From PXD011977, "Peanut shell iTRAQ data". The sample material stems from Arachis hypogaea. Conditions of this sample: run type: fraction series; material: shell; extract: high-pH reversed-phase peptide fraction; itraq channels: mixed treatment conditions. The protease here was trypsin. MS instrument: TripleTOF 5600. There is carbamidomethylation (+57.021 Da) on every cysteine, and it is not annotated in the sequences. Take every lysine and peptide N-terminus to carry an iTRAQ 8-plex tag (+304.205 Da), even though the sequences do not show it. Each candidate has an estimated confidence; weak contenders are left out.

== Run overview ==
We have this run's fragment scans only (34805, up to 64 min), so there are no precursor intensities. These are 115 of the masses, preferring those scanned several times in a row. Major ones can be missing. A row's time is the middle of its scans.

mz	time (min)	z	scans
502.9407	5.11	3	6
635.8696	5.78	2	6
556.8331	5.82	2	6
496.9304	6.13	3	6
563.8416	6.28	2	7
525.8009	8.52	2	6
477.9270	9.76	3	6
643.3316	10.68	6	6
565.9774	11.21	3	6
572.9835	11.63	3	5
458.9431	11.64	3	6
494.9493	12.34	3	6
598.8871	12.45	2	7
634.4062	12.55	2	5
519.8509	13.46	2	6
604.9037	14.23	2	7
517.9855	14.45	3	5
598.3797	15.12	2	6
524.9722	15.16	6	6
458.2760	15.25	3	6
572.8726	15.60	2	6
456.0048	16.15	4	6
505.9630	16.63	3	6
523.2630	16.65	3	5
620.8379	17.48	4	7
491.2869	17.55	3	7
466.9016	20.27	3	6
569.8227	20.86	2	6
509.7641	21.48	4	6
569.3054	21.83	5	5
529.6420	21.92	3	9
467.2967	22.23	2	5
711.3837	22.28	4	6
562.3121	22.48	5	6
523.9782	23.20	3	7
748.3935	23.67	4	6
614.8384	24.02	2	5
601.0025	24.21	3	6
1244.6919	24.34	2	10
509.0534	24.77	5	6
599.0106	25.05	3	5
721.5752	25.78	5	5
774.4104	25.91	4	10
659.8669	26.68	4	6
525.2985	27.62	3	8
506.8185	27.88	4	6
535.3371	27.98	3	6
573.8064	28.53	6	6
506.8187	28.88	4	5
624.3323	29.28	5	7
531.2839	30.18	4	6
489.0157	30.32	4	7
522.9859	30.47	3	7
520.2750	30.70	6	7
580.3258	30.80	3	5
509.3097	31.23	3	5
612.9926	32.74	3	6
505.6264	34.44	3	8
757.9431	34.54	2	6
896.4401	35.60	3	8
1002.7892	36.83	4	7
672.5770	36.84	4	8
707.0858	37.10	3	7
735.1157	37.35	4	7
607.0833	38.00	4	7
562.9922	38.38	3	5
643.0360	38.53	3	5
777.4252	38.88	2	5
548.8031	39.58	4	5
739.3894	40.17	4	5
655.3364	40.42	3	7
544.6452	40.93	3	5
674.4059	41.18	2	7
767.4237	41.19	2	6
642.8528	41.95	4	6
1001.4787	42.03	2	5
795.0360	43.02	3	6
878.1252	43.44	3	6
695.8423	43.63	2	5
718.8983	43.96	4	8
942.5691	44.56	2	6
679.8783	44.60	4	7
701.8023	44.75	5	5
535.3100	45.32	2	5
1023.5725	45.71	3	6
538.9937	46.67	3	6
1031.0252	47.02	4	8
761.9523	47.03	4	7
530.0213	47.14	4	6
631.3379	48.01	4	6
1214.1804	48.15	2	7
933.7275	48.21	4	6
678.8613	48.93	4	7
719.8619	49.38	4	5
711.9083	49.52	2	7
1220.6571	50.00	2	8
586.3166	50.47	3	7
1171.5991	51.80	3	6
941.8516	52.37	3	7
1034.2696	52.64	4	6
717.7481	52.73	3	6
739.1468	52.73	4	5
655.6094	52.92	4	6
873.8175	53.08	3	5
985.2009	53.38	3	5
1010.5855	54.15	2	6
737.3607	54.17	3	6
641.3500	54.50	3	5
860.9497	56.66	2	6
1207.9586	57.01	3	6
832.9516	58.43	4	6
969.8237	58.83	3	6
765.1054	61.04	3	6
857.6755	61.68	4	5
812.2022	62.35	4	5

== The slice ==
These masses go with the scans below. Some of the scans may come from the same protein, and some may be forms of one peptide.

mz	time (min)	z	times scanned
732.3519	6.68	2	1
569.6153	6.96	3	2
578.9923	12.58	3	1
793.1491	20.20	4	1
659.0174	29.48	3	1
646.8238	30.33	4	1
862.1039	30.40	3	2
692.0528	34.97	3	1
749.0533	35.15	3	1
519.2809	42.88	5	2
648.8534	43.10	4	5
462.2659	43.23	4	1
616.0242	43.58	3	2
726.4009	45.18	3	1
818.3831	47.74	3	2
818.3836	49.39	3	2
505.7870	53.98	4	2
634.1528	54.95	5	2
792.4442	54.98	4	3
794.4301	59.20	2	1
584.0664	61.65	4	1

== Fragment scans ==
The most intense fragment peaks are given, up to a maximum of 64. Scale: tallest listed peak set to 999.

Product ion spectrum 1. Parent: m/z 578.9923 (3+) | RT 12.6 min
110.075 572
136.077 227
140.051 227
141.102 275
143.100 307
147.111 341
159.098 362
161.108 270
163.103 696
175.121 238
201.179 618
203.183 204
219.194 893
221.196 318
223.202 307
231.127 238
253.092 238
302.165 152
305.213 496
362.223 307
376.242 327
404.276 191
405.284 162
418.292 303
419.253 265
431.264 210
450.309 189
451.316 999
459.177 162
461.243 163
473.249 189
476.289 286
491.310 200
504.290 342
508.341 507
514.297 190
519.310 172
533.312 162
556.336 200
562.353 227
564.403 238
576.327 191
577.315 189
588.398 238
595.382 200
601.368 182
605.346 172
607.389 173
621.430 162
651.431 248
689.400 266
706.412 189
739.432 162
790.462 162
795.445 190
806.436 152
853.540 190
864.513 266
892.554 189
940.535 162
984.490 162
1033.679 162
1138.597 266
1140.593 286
First choice: not identified

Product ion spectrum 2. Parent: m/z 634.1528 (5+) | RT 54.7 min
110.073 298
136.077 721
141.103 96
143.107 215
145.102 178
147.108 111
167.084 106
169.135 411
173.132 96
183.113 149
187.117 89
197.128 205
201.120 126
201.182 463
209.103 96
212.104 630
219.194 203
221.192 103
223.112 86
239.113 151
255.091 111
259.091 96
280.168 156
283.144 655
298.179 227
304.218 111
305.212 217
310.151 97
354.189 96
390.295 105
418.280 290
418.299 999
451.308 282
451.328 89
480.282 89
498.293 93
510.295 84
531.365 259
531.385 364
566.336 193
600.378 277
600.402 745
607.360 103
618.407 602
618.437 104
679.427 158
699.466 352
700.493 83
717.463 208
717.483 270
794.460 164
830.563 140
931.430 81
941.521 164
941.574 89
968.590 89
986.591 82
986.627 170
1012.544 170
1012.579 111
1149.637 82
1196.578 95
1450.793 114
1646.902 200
First choice: ILSVISSYPNAAPVTVTHAFDLDK - 0.99
Source protein: Legume lectin domain-containing protein (Ahy_A07g036504, A0A445CGB9)
Interpreted peaks: 566.336 (y2), 679.427 (y3), 794.460 (y4), 941.521 (y5), 1012.579 (y6), 1149.637 (y7), 1450.793 (y10), 1646.902 (y12), 418.299 (b1), 531.385 (b2), 618.407 (b3), 717.483 (b4), 830.563 (b5), 600.402 (b3-H2O), 699.466 (b4-H2O), 986.627 (b7-H2O), 390.295 (a1), 169.135 (int PV-CO), 197.128 (int PV), 209.103 (int HA), 212.104 (int PN), 239.113 (int TH), 280.168 (int PVT-H2O), 298.179 (int PVT), 310.151 (int THA), 498.293 (int PVTVT), 110.073 (immonium H), 136.077 (immonium Y), 305.212 (intact tag)

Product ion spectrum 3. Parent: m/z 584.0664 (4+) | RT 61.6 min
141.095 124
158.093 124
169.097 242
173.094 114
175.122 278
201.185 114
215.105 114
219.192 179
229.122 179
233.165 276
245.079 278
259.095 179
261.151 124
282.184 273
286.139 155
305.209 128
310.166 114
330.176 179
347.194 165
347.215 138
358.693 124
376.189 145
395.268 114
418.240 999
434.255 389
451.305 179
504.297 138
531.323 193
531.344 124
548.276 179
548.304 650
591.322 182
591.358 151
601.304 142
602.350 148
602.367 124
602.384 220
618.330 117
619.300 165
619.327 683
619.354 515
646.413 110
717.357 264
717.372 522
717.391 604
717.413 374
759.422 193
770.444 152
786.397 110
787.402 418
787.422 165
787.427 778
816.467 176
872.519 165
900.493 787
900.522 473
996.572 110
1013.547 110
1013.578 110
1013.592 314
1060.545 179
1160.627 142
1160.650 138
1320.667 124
First choice: ENAPAIIFIDEVDAIATAR - 0.99
Source protein: 26S proteasome regulatory subunit 6B homolog (Ahy_A01g003134, A0A445ESM3)
Interpreted peaks: 175.122 (y1), 418.240 (y4), 531.323 (y5), 602.367 (y6), 717.391 (y7), 816.467 (y8), 1060.545 (y10), 1320.667 (y12), 434.255 (b1), 548.304 (b2), 619.327 (b3), 787.427 (b5), 900.522 (b6), 1013.592 (b7), 1160.650 (b8), 158.093 (y1-NH3), 330.176 (y3-NH3), 996.572 (b7-NH3), 872.519 (a6), 169.097 (int AP), 173.094 (int AT), 215.105 (int VD), 245.079 (int DE), 282.184 (int PAI), 286.139 (int VDA), 376.189 (int FID), 395.268 (int PAII)

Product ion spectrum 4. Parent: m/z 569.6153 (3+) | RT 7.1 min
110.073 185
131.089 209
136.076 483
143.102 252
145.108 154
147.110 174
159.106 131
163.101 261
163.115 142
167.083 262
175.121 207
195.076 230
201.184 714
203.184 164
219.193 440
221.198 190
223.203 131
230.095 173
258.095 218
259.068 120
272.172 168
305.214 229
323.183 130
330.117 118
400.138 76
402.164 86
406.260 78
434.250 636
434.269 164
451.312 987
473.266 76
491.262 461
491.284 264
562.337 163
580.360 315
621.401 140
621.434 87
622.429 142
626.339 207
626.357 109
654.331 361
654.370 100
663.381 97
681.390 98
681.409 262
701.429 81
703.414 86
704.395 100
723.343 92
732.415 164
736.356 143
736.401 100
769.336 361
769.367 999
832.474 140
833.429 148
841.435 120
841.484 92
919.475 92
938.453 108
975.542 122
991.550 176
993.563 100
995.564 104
First choice: EGYDPCTEK - 0.99
Source protein: Carboxypeptidase (Ahy_A01g001402, A0A445EN51)
Interpreted peaks: 451.312 (y1), 580.360 (y2), 681.409 (y3), 841.435 (y4), 434.250 (b1), 491.284 (b2), 654.331 (b3), 769.367 (b4), 473.266 (b2-H2O), 406.260 (a1), 626.339 (a3), 136.076 (immonium Y), 305.214 (intact tag)

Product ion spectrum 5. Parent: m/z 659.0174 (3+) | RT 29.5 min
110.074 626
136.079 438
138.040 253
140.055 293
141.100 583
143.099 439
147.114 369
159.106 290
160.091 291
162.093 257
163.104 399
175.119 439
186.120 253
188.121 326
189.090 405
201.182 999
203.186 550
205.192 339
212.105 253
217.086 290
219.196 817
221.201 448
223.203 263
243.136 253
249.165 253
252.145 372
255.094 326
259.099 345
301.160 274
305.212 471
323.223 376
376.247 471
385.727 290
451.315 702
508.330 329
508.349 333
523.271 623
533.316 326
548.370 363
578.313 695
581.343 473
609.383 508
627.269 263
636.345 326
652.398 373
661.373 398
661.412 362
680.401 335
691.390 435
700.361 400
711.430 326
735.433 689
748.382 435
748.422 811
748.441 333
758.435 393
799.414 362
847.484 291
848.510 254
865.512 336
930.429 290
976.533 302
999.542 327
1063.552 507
First choice: ASDLGVESIVIGM[+15.9949]AHR - 0.99
Source protein: 2-oxoglutarate dehydrogenase, mitochondrial (Ahy_A04g017206, A0A445DAD3)
Interpreted peaks: 175.119 (y1), 700.361 (y6), 799.414 (y7), 999.542 (y9), 376.247 (b1), 578.313 (b3), 691.390 (b4), 748.422 (b5), 847.484 (b6), 976.533 (b7), 1063.552 (b8), 523.271 (y5-CH4SO), 848.510 (y8-CH4SO), 748.382 (y14-NH3++), 305.212 (intact tag)

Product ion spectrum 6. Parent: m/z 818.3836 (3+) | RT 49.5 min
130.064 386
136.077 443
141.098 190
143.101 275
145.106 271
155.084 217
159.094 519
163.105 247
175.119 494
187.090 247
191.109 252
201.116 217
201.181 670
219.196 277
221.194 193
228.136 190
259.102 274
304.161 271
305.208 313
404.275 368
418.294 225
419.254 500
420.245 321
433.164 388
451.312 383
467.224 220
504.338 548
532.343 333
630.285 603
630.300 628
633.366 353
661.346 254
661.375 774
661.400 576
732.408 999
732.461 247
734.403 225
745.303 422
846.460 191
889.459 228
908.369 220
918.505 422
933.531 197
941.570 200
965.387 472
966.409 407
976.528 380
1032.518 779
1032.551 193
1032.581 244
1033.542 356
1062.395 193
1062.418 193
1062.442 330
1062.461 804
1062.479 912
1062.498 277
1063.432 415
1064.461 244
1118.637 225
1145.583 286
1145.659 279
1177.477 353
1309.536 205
First choice: NLEAWGGLMDPGYN[+0.9840]YYER - 0.99
Source protein: PLAT domain-containing protein (Ahy_A10g050261, A0A445B8Z9)
Interpreted peaks: 175.119 (y1), 304.161 (y2), 467.224 (y3), 630.285 (y4), 745.303 (y5), 908.369 (y6), 965.387 (y7), 1062.461 (y8), 1177.477 (y9), 419.254 (b1), 532.343 (b2), 661.375 (b3), 732.408 (b4), 918.505 (b5), 1032.551 (b7), 504.338 (a2), 228.136 (int GGL), 136.077 (immonium Y), 159.094 (immonium W)

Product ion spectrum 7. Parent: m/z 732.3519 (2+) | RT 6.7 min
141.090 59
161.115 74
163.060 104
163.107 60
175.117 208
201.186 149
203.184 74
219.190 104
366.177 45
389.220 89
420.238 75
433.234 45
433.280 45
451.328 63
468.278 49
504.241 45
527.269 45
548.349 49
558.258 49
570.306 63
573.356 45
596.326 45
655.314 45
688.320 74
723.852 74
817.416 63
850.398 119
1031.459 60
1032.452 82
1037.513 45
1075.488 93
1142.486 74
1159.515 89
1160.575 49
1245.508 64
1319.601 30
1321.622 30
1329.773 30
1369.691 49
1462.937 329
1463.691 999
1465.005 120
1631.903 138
First choice: QYYSNDVDR - 0.90
Source protein: 2-oxoglutarate dehydrogenase, mitochondrial (Ahy_A04g017206, A0A445DAD3)
Interpreted peaks: 175.117 (y1), 389.220 (y3), 504.241 (y4), 1031.459 (y8), 596.326 (b2), 1075.488 (b6), 723.852 (parent-NH3++), 1463.691 (parent)

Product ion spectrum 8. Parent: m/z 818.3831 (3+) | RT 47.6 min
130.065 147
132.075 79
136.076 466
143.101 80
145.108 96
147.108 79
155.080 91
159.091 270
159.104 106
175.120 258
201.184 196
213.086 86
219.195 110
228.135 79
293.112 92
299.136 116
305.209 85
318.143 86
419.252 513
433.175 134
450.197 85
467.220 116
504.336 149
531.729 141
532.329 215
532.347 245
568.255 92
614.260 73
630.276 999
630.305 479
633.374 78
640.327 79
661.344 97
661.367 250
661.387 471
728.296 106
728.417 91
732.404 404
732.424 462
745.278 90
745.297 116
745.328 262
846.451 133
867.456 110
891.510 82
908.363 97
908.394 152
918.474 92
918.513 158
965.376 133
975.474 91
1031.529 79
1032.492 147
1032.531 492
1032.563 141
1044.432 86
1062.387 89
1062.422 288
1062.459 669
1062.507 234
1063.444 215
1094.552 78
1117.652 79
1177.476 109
Same precursor as scan 6, but 2 min earlier. The peaks in common include scan 6's b5, b7, y1, y3, y4, y6, y8 and y9.
First choice: NLEAWGGLMDPGYN[+0.9840]YYER - 0.90
Source protein: PLAT domain-containing protein (Ahy_A10g050261, A0A445B8Z9)
Interpreted peaks: 175.120 (y1), 467.220 (y3), 630.276 (y4), 745.328 (y5), 908.363 (y6), 1062.459 (y8), 531.729 (y8++), 1177.476 (y9), 419.252 (b1), 532.347 (b2), 661.387 (b3), 732.424 (b4), 918.513 (b5), 1032.531 (b7), 450.197 (y3-NH3), 728.296 (y5-NH3), 1044.432 (y8-H2O), 504.336 (a2), 155.080 (int PG), 213.086 (int DP), 228.135 (int GGL), 293.112 (int YE), 318.143 (int PGY), 433.175 (int DPGY), 136.076 (immonium Y), 159.091 (immonium W)

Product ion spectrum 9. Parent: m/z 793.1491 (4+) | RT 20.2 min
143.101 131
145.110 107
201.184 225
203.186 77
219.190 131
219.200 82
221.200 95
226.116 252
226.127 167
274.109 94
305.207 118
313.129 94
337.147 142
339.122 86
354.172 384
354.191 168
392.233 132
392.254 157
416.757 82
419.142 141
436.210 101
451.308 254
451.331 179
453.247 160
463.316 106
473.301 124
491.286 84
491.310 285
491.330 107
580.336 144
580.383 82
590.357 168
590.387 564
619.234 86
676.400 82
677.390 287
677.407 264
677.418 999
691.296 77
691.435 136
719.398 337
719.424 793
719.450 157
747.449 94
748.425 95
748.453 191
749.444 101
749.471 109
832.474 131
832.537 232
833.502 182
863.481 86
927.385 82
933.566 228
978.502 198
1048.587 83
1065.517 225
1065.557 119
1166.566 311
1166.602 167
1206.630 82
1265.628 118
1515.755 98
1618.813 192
First choice: SVVELTN[+0.9840]GTSEEPQQVTSDDAPEK - 0.90
Source protein: RRM domain-containing protein (Ahy_A01g001734, A0A445EPN4)
Interpreted peaks: 677.418 (y3), 748.453 (y4), 863.481 (y5), 978.502 (y6), 1065.517 (y7), 1166.602 (y8), 1265.628 (y9), 1618.813 (y12), 491.310 (b2), 590.387 (b3), 719.424 (b4), 933.566 (b6), 1048.587 (b7), 1206.630 (b9), 473.301 (b2-H2O), 463.316 (a2), 691.435 (a4), 419.142 (int TSDD), 453.247 (int PQQV)

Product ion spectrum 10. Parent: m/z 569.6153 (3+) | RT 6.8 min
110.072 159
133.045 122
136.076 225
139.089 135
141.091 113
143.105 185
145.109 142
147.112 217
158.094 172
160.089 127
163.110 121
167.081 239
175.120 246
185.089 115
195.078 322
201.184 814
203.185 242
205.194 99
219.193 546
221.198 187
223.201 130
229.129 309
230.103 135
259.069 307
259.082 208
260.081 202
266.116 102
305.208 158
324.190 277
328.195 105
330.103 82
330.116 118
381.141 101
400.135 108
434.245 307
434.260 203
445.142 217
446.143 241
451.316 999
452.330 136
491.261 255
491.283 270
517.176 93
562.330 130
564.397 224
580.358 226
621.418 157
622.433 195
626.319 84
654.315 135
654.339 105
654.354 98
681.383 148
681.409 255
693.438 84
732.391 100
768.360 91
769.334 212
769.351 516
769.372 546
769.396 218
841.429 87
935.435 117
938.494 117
Same precursor as scan 4 and at about the same time. The peaks in common include scan 4's b1, b2, b3, b4, y1, y2, y3 and y4.
First choice: EGYDPCTEK - 0.99
Source protein: Carboxypeptidase (Ahy_A01g001402, A0A445EN51)
Interpreted peaks: 451.316 (y1), 580.358 (y2), 681.409 (y3), 841.429 (y4), 938.494 (y5), 434.260 (b1), 491.283 (b2), 654.339 (b3), 769.372 (b4), 136.076 (immonium Y)

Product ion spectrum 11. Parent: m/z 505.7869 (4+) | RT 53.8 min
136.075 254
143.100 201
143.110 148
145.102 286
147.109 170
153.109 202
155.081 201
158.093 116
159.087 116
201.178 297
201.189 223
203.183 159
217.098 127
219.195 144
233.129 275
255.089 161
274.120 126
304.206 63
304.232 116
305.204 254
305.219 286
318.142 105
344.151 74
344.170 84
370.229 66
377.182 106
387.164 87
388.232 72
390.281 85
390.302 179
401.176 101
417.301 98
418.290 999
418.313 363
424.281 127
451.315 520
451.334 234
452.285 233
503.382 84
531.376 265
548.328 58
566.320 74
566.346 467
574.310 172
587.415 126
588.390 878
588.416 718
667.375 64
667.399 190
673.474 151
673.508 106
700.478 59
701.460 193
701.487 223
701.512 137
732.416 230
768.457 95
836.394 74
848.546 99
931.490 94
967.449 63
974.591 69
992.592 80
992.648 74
First choice: LLGLFSGPYTTDK - 0.99
Source protein: Legume lectin domain-containing protein (Ahy_A07g036504, A0A445CGB9)
Interpreted peaks: 451.315 (y1), 566.346 (y2), 667.399 (y3), 931.490 (y5), 418.290 (b1), 531.376 (b2), 588.390 (b3), 701.487 (b4), 848.546 (b5), 992.592 (b7), 548.328 (y2-H2O), 974.591 (b7-H2O), 390.302 (a1), 503.382 (a2), 318.142 (int GPY), 136.075 (immonium Y)

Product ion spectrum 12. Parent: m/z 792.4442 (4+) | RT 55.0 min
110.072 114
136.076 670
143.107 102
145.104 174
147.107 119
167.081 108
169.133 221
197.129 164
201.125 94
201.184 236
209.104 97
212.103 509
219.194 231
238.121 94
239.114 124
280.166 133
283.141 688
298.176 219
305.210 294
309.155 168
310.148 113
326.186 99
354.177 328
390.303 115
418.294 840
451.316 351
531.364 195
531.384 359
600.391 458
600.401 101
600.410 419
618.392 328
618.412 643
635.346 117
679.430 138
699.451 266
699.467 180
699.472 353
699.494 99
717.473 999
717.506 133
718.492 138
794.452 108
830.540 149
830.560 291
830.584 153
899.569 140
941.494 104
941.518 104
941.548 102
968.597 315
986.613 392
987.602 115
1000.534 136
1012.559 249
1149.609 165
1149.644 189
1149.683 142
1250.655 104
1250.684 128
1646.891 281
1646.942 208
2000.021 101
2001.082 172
The same neutral mass as scan 2, at another charge and at about the same time. The peaks in common include scan 2's b3, b4, b5, y3, y4, y5, y6 and y12.
First choice: ILSVISSYPNAAPVTVTHAFDLDK - 0.99
Source protein: Legume lectin domain-containing protein (Ahy_A07g036504, A0A445CGB9)
Interpreted peaks: 451.316 (y1), 679.430 (y3), 794.452 (y4), 941.518 (y5), 1012.559 (y6), 1149.609 (y7), 1250.655 (y8), 1646.891 (y12), 1000.534 (y16++), 418.294 (b1), 531.384 (b2), 618.412 (b3), 717.473 (b4), 830.560 (b5), 600.401 (b3-H2O), 699.472 (b4-H2O), 899.569 (b6-H2O), 986.613 (b7-H2O), 1149.683 (b8-H2O), 2001.082 (b17-NH3), 390.303 (a1), 169.133 (int PV-CO), 197.129 (int PV), 209.104 (int HA), 212.103 (int PN), 239.114 (int TH), 280.166 (int PVT-H2O), 298.176 (int PVT), 310.148 (int THA), 354.177 (int PNAA), 635.346 (int PVTVTH), 110.072 (immonium H), 136.076 (immonium Y), 305.210 (intact tag)

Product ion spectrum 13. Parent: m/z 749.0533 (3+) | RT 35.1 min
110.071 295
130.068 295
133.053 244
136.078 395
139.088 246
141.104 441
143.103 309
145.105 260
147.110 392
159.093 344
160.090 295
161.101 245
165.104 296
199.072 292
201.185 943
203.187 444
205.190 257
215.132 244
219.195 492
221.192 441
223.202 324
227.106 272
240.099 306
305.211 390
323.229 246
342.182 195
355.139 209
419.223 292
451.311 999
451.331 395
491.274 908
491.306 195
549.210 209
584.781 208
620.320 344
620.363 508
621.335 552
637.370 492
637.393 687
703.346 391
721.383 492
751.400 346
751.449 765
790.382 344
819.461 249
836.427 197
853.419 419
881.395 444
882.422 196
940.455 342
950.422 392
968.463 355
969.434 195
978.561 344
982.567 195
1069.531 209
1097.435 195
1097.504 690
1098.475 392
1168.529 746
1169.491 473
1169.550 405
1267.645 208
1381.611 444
First choice: WETCSEAVNINWK - 0.99
Source protein: Carboxypeptidase (Ahy_A01g001402, A0A445EN51)
Interpreted peaks: 451.311 (y1), 637.393 (y2), 751.449 (y3), 978.561 (y5), 721.383 (b3), 968.463 (b5), 1097.504 (b6), 1168.529 (b7), 1381.611 (b9), 620.363 (y2-NH3), 950.422 (b5-H2O), 940.455 (a5), 159.093 (immonium W), 305.211 (intact tag)

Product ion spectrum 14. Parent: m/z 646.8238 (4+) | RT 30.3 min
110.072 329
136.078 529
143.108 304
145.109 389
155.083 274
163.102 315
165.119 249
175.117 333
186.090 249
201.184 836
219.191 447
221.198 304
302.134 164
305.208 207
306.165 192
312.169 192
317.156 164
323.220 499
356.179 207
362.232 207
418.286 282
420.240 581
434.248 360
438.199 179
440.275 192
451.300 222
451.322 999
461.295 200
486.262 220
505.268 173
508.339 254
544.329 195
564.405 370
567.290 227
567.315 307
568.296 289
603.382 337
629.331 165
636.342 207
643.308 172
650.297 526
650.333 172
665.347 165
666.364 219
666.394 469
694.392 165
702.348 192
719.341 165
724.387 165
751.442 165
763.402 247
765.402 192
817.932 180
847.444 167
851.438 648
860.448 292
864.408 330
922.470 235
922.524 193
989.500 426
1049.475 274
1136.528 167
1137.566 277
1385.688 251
First choice: N[+0.9840]FVGQAATSPGISGQTIQESMR - 0.80 or none of these - 0.20
Source protein: 2-oxoglutarate dehydrogenase, mitochondrial (Ahy_A04g017206, A0A445DAD3), if the peptide is right
Interpreted peaks: 175.117 (y1), 306.165 (y2), 650.297 (y5), 864.408 (y7), 1136.528 (y10), 702.348 (y13++), 420.240 (b1), 567.315 (b2), 666.364 (b3), 1385.688 (y13-H2O), 922.470 (y18-H2O++)

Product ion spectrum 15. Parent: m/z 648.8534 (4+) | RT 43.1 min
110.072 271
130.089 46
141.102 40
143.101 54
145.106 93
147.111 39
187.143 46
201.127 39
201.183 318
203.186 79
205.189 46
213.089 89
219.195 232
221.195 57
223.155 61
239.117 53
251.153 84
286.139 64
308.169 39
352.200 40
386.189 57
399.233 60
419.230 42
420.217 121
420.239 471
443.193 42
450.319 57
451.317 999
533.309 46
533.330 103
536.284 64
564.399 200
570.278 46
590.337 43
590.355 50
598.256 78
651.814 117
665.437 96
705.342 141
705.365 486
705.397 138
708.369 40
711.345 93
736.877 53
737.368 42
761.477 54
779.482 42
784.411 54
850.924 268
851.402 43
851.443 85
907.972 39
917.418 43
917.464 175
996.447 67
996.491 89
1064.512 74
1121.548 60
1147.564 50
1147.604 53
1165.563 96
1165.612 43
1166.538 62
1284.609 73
First choice: DIGDPDFTHIGIDINTLK - 0.99
Source protein: Legume lectin domain-containing protein (Ahy_A07g036504, A0A445CGB9)
Interpreted peaks: 451.317 (y1), 564.399 (y2), 665.437 (y3), 779.482 (y4), 420.239 (b1), 533.330 (b2), 590.337 (b3), 705.365 (b4), 917.464 (b6), 1064.512 (b7), 1165.563 (b8), 651.814 (b9++), 708.369 (b10++), 736.877 (b11++), 850.924 (b13++), 761.477 (y4-H2O), 784.411 (b5-H2O), 1147.564 (b8-H2O), 1284.609 (b9-H2O), 286.139 (int IGD), 308.169 (int HIG), 598.256 (int PDFTH), 711.345 (int PDFTHI), 110.072 (immonium H)

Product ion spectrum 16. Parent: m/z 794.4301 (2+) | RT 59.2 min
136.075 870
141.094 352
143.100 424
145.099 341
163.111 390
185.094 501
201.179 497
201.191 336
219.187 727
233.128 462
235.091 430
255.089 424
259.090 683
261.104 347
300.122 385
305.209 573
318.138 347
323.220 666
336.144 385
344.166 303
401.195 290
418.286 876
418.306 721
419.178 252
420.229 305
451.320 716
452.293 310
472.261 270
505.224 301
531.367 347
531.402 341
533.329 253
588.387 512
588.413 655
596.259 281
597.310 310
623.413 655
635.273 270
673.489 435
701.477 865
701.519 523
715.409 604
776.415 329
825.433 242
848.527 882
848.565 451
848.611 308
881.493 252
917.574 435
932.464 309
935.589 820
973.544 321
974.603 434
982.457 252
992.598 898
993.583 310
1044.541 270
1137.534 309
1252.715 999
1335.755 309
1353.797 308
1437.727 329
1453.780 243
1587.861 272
Relative to scan 11, this peptide measures about 432.27 Da lighter. Shared peaks include that scan's b4, b5 and b7.
First choice: LLGLFSGPYTTD - 0.99
Source protein: Legume lectin domain-containing protein (Ahy_A07g036504, A0A445CGB9)
Interpreted peaks: 235.091 (y2), 336.144 (y3), 596.259 (y5), 588.413 (b3), 701.477 (b4), 848.565 (b5), 935.589 (b6), 992.598 (b7), 1252.715 (b9), 1353.797 (b10), 635.273 (y6-H2O), 982.457 (y9-H2O), 917.574 (b6-H2O), 974.603 (b7-H2O), 1335.755 (b10-H2O), 673.489 (a4), 1587.861 (parent), 136.075 (immonium Y)

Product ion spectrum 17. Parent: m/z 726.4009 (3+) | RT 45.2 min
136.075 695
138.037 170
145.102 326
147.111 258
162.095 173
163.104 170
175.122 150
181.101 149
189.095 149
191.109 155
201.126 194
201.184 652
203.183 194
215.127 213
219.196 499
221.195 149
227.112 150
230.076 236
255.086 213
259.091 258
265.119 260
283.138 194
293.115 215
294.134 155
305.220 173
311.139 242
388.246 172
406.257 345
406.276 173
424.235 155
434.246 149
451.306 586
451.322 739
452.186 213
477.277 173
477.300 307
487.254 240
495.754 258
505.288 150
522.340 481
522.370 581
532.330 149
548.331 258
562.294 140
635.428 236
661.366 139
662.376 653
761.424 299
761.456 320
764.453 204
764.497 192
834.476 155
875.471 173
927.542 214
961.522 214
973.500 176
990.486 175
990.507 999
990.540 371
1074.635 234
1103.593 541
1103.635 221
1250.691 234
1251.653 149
First choice: TAANVNDIFYEIAK - 0.99
Source protein: Ras-related protein RHN1 (Ahy_A03g011240, A0A445DQ87)
Interpreted peaks: 451.322 (y1), 635.428 (y3), 764.497 (y4), 927.542 (y5), 406.257 (b1), 477.300 (b2), 548.331 (b3), 662.376 (b4), 761.456 (b5), 990.507 (b7), 1103.593 (b8), 1250.691 (b9), 973.500 (b7-NH3), 136.075 (immonium Y)

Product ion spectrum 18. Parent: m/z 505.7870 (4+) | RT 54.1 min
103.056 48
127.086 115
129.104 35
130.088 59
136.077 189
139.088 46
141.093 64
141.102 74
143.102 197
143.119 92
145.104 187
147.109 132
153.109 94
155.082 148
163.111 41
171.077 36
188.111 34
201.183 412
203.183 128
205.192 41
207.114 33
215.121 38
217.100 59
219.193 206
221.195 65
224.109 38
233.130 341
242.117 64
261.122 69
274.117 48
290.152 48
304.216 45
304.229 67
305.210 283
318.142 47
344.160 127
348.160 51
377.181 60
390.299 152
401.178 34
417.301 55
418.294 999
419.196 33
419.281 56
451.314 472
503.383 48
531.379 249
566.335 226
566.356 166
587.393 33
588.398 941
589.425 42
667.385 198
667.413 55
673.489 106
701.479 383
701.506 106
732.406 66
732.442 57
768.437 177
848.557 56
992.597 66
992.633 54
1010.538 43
Same precursor as scan 11 and at about the same time. The peaks in common include scan 11's b2, b3, b4, b5, b7, y1, y2 and y3.
First choice: LLGLFSGPYTTDK - 0.99
Source protein: Legume lectin domain-containing protein (Ahy_A07g036504, A0A445CGB9)
Interpreted peaks: 451.314 (y1), 566.335 (y2), 667.385 (y3), 768.437 (y4), 418.294 (b1), 531.379 (b2), 588.398 (b3), 701.479 (b4), 848.557 (b5), 992.597 (b7), 1010.538 (y6-H2O), 390.299 (a1), 503.383 (a2), 673.489 (a4), 127.086 (int GP-CO), 155.082 (int GP), 261.122 (int PY), 318.142 (int GPY), 136.077 (immonium Y), 305.210 (intact tag)

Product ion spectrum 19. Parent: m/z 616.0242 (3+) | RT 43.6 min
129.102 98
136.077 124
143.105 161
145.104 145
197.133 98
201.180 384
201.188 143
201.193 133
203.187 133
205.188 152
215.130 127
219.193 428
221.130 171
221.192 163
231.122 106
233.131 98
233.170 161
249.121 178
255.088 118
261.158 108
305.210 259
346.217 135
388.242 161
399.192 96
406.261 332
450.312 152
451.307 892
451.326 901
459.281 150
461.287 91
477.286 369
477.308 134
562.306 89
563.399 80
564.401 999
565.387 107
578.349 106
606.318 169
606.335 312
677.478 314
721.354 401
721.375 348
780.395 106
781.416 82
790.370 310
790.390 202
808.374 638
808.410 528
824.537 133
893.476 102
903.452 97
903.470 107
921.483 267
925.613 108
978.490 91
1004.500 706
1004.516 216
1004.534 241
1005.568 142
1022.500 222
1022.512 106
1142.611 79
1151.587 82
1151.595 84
First choice: TAEDSLTFLLK - 0.99
Source protein: Carboxypeptidase (Ahy_A01g001402, A0A445EN51)
Interpreted peaks: 451.326 (y1), 564.401 (y2), 677.478 (y3), 925.613 (y5), 406.261 (b1), 606.335 (b3), 721.375 (b4), 808.410 (b5), 921.483 (b6), 1022.512 (b7), 459.281 (b2-H2O), 790.390 (b5-H2O), 903.470 (b6-H2O), 1004.516 (b7-H2O), 1151.587 (b8-H2O), 578.349 (a3)

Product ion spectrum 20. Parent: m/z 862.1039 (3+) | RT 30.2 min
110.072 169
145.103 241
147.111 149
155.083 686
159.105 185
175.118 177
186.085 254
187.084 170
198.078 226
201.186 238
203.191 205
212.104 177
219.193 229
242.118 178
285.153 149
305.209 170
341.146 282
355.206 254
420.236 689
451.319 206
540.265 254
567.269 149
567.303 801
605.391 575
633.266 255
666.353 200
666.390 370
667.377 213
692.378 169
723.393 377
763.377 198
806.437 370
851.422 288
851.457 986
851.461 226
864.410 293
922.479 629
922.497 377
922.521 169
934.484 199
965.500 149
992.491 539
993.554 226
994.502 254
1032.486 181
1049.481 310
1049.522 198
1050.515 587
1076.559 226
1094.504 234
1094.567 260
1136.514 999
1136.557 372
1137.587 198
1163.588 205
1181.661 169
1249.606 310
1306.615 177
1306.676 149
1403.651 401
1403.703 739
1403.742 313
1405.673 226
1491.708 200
First choice: N[+0.9840]FVGQAATSPGISGQTIQESMR - 0.99
Source protein: 2-oxoglutarate dehydrogenase, mitochondrial (Ahy_A04g017206, A0A445DAD3)
Interpreted peaks: 175.118 (y1), 763.377 (y6), 864.410 (y7), 992.491 (y8), 1049.522 (y9), 1136.557 (y10), 1249.606 (y11), 1403.703 (y13), 420.236 (b1), 567.303 (b2), 723.393 (b4), 851.457 (b5), 922.497 (b6), 1094.567 (b8), 633.266 (y5-NH3), 1032.486 (y9-NH3), 1076.559 (b8-H2O), 1163.588 (b9-H2O), 285.153 (int VGQ)

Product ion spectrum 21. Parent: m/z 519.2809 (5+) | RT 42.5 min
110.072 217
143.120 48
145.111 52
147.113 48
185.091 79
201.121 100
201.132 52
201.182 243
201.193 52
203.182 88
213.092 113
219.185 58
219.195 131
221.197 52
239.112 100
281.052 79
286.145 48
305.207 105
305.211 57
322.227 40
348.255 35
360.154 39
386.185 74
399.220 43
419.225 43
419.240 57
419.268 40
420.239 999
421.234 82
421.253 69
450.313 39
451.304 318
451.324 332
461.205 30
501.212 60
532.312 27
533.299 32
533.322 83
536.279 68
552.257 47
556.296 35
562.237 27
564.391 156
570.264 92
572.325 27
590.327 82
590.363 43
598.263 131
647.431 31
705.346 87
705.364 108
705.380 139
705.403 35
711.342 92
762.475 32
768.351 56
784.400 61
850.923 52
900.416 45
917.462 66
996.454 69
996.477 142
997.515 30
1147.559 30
Same neutral mass as scan 15, in a different charge state. Recurring here: scan 15's b1, b2, b4, b6, b13++ and y1.
First choice: DIGDPDFTHIGIDINTLK - 0.90
Source protein: Legume lectin domain-containing protein (Ahy_A07g036504, A0A445CGB9)
Interpreted peaks: 451.324 (y1), 420.239 (b1), 533.322 (b2), 705.364 (b4), 917.462 (b6), 850.923 (b13++), 647.431 (y3-H2O), 762.475 (y4-NH3), 572.325 (b3-H2O), 784.400 (b5-H2O), 1147.559 (b8-H2O), 360.154 (int PDF), 399.220 (int IGID), 421.253 (int HIGI), 461.205 (int PDFT), 598.263 (int PDFTH), 711.342 (int PDFTHI), 110.072 (immonium H), 305.211 (intact tag)

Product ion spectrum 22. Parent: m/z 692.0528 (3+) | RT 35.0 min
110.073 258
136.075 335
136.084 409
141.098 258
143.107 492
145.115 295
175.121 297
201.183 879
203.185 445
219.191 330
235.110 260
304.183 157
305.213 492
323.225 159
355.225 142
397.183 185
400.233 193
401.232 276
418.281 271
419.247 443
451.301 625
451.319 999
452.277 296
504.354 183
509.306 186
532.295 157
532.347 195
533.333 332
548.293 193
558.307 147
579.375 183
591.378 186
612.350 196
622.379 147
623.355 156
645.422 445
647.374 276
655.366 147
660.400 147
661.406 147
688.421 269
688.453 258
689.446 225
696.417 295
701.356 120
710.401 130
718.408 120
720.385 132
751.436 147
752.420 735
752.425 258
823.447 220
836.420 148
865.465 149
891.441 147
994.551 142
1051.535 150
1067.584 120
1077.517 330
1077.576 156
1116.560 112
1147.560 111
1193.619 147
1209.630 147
First choice: FGLEGGETLIPGM[+15.9949]K picked at isotope +1 - 0.70 or FGLEGGETLIP[+15.9949]GMK picked at isotope +1 - 0.10 or none of these - 0.20
The doubt is over which residue is modified.
Source protein: 2-oxoglutarate dehydrogenase, mitochondrial (Ahy_A04g017206, A0A445DAD3), if the peptide is right
Interpreted peaks (top candidate): 451.319 (y1), 655.366 (y3), 752.425 (y4), 452.277 (b1), 509.306 (b2), 622.379 (b3), 751.436 (b4), 865.465 (b6), 591.378 (y3-CH4SO), 688.421 (y4-CH4SO), 305.213 (intact tag)

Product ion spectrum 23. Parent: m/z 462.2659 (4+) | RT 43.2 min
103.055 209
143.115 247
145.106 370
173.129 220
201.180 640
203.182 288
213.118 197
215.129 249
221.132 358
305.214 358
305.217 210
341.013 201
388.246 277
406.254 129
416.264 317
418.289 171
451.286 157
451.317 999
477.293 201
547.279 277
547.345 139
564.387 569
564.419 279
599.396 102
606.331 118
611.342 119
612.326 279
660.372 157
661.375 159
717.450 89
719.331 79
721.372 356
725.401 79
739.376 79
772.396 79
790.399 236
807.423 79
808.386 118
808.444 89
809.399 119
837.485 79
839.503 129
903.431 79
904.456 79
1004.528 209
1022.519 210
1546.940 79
Same neutral mass as scan 19, in a different charge state and at about the same time. Recurring here: scan 19's b1, b3, b4, b7 and y1.
First choice: TAEDSLTFLLK - 0.99
Source protein: Carboxypeptidase (Ahy_A01g001402, A0A445EN51)
Interpreted peaks: 451.317 (y1), 564.387 (y2), 406.254 (b1), 477.293 (b2), 606.331 (b3), 721.372 (b4), 808.386 (b5), 1022.519 (b7), 790.399 (b5-H2O), 1004.528 (b7-H2O)

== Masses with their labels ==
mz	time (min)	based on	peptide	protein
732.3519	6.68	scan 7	QYYSNDVDR	2-oxoglutarate dehydrogenase, mitochondrial (A0A445DAD3)
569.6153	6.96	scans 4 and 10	EGYDPCTEK	Carboxypeptidase (A0A445EN51)
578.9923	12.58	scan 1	not assigned	-
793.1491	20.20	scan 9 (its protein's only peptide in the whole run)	SVVELTN[+0.9840]GTSEEPQQVTSDDAPEK	RRM domain-containing protein (A0A445EPN4) (rests on one peptide)
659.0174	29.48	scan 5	ASDLGVESIVIGM[+15.9949]AHR	2-oxoglutarate dehydrogenase, mitochondrial (A0A445DAD3)
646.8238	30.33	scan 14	N[+0.9840]FVGQAATSPGISGQTIQESMR (uncertain)	2-oxoglutarate dehydrogenase, mitochondrial (A0A445DAD3), if the peptide is right
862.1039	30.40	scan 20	N[+0.9840]FVGQAATSPGISGQTIQESMR	2-oxoglutarate dehydrogenase, mitochondrial (A0A445DAD3)
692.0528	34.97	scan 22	FGLEGGETLIPGM[+15.9949]K picked at isotope +1 (uncertain)	2-oxoglutarate dehydrogenase, mitochondrial (A0A445DAD3), if the peptide is right
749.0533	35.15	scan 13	WETCSEAVNINWK	Carboxypeptidase (A0A445EN51)
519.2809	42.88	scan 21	DIGDPDFTHIGIDINTLK	Legume lectin domain-containing protein (A0A445CGB9)
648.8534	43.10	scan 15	DIGDPDFTHIGIDINTLK	Legume lectin domain-containing protein (A0A445CGB9)
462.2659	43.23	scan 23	TAEDSLTFLLK	Carboxypeptidase (A0A445EN51)
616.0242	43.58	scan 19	TAEDSLTFLLK	Carboxypeptidase (A0A445EN51)
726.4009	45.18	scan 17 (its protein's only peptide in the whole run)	TAANVNDIFYEIAK	Ras-related protein RHN1 (A0A445DQ87) (rests on one peptide)
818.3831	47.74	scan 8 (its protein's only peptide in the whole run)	NLEAWGGLMDPGYN[+0.9840]YYER	PLAT domain-containing protein (A0A445B8Z9) (rests on one peptide)
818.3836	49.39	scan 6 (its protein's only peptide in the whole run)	NLEAWGGLMDPGYN[+0.9840]YYER	PLAT domain-containing protein (A0A445B8Z9) (rests on one peptide)
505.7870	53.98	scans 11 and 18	LLGLFSGPYTTDK	Legume lectin domain-containing protein (A0A445CGB9)
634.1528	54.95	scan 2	ILSVISSYPNAAPVTVTHAFDLDK	Legume lectin domain-containing protein (A0A445CGB9)
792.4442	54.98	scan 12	ILSVISSYPNAAPVTVTHAFDLDK	Legume lectin domain-containing protein (A0A445CGB9)
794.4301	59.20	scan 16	LLGLFSGPYTTD	Legume lectin domain-containing protein (A0A445CGB9)
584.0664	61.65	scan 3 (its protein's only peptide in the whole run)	ENAPAIIFIDEVDAIATAR	26S proteasome regulatory subunit 6B homolog (A0A445ESM3) (rests on one peptide)

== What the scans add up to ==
- Scans 2, 11, 12, 15, 16, 18 and 21: 4 peptides of Legume lectin domain-containing protein (Ahy_A07g036504, A0A445CGB9). These scans cover residues 109-121, 134-151 and 178-201 of its 239 residues.
- Scans 4, 10, 13, 19 and 23: 3 peptides of Carboxypeptidase (Ahy_A01g001402, A0A445EN51). These scans cover residues 154-164, 308-316 and 342-354 of its 466 residues.
- Scans 5, 7 and 20: 3 peptides of 2-oxoglutarate dehydrogenase, mitochondrial (Ahy_A04g017206, A0A445DAD3). These scans cover residues 108-129, 291-306 and 390-398 of its 1051 residues. Scans 14 and 22 may belong here too.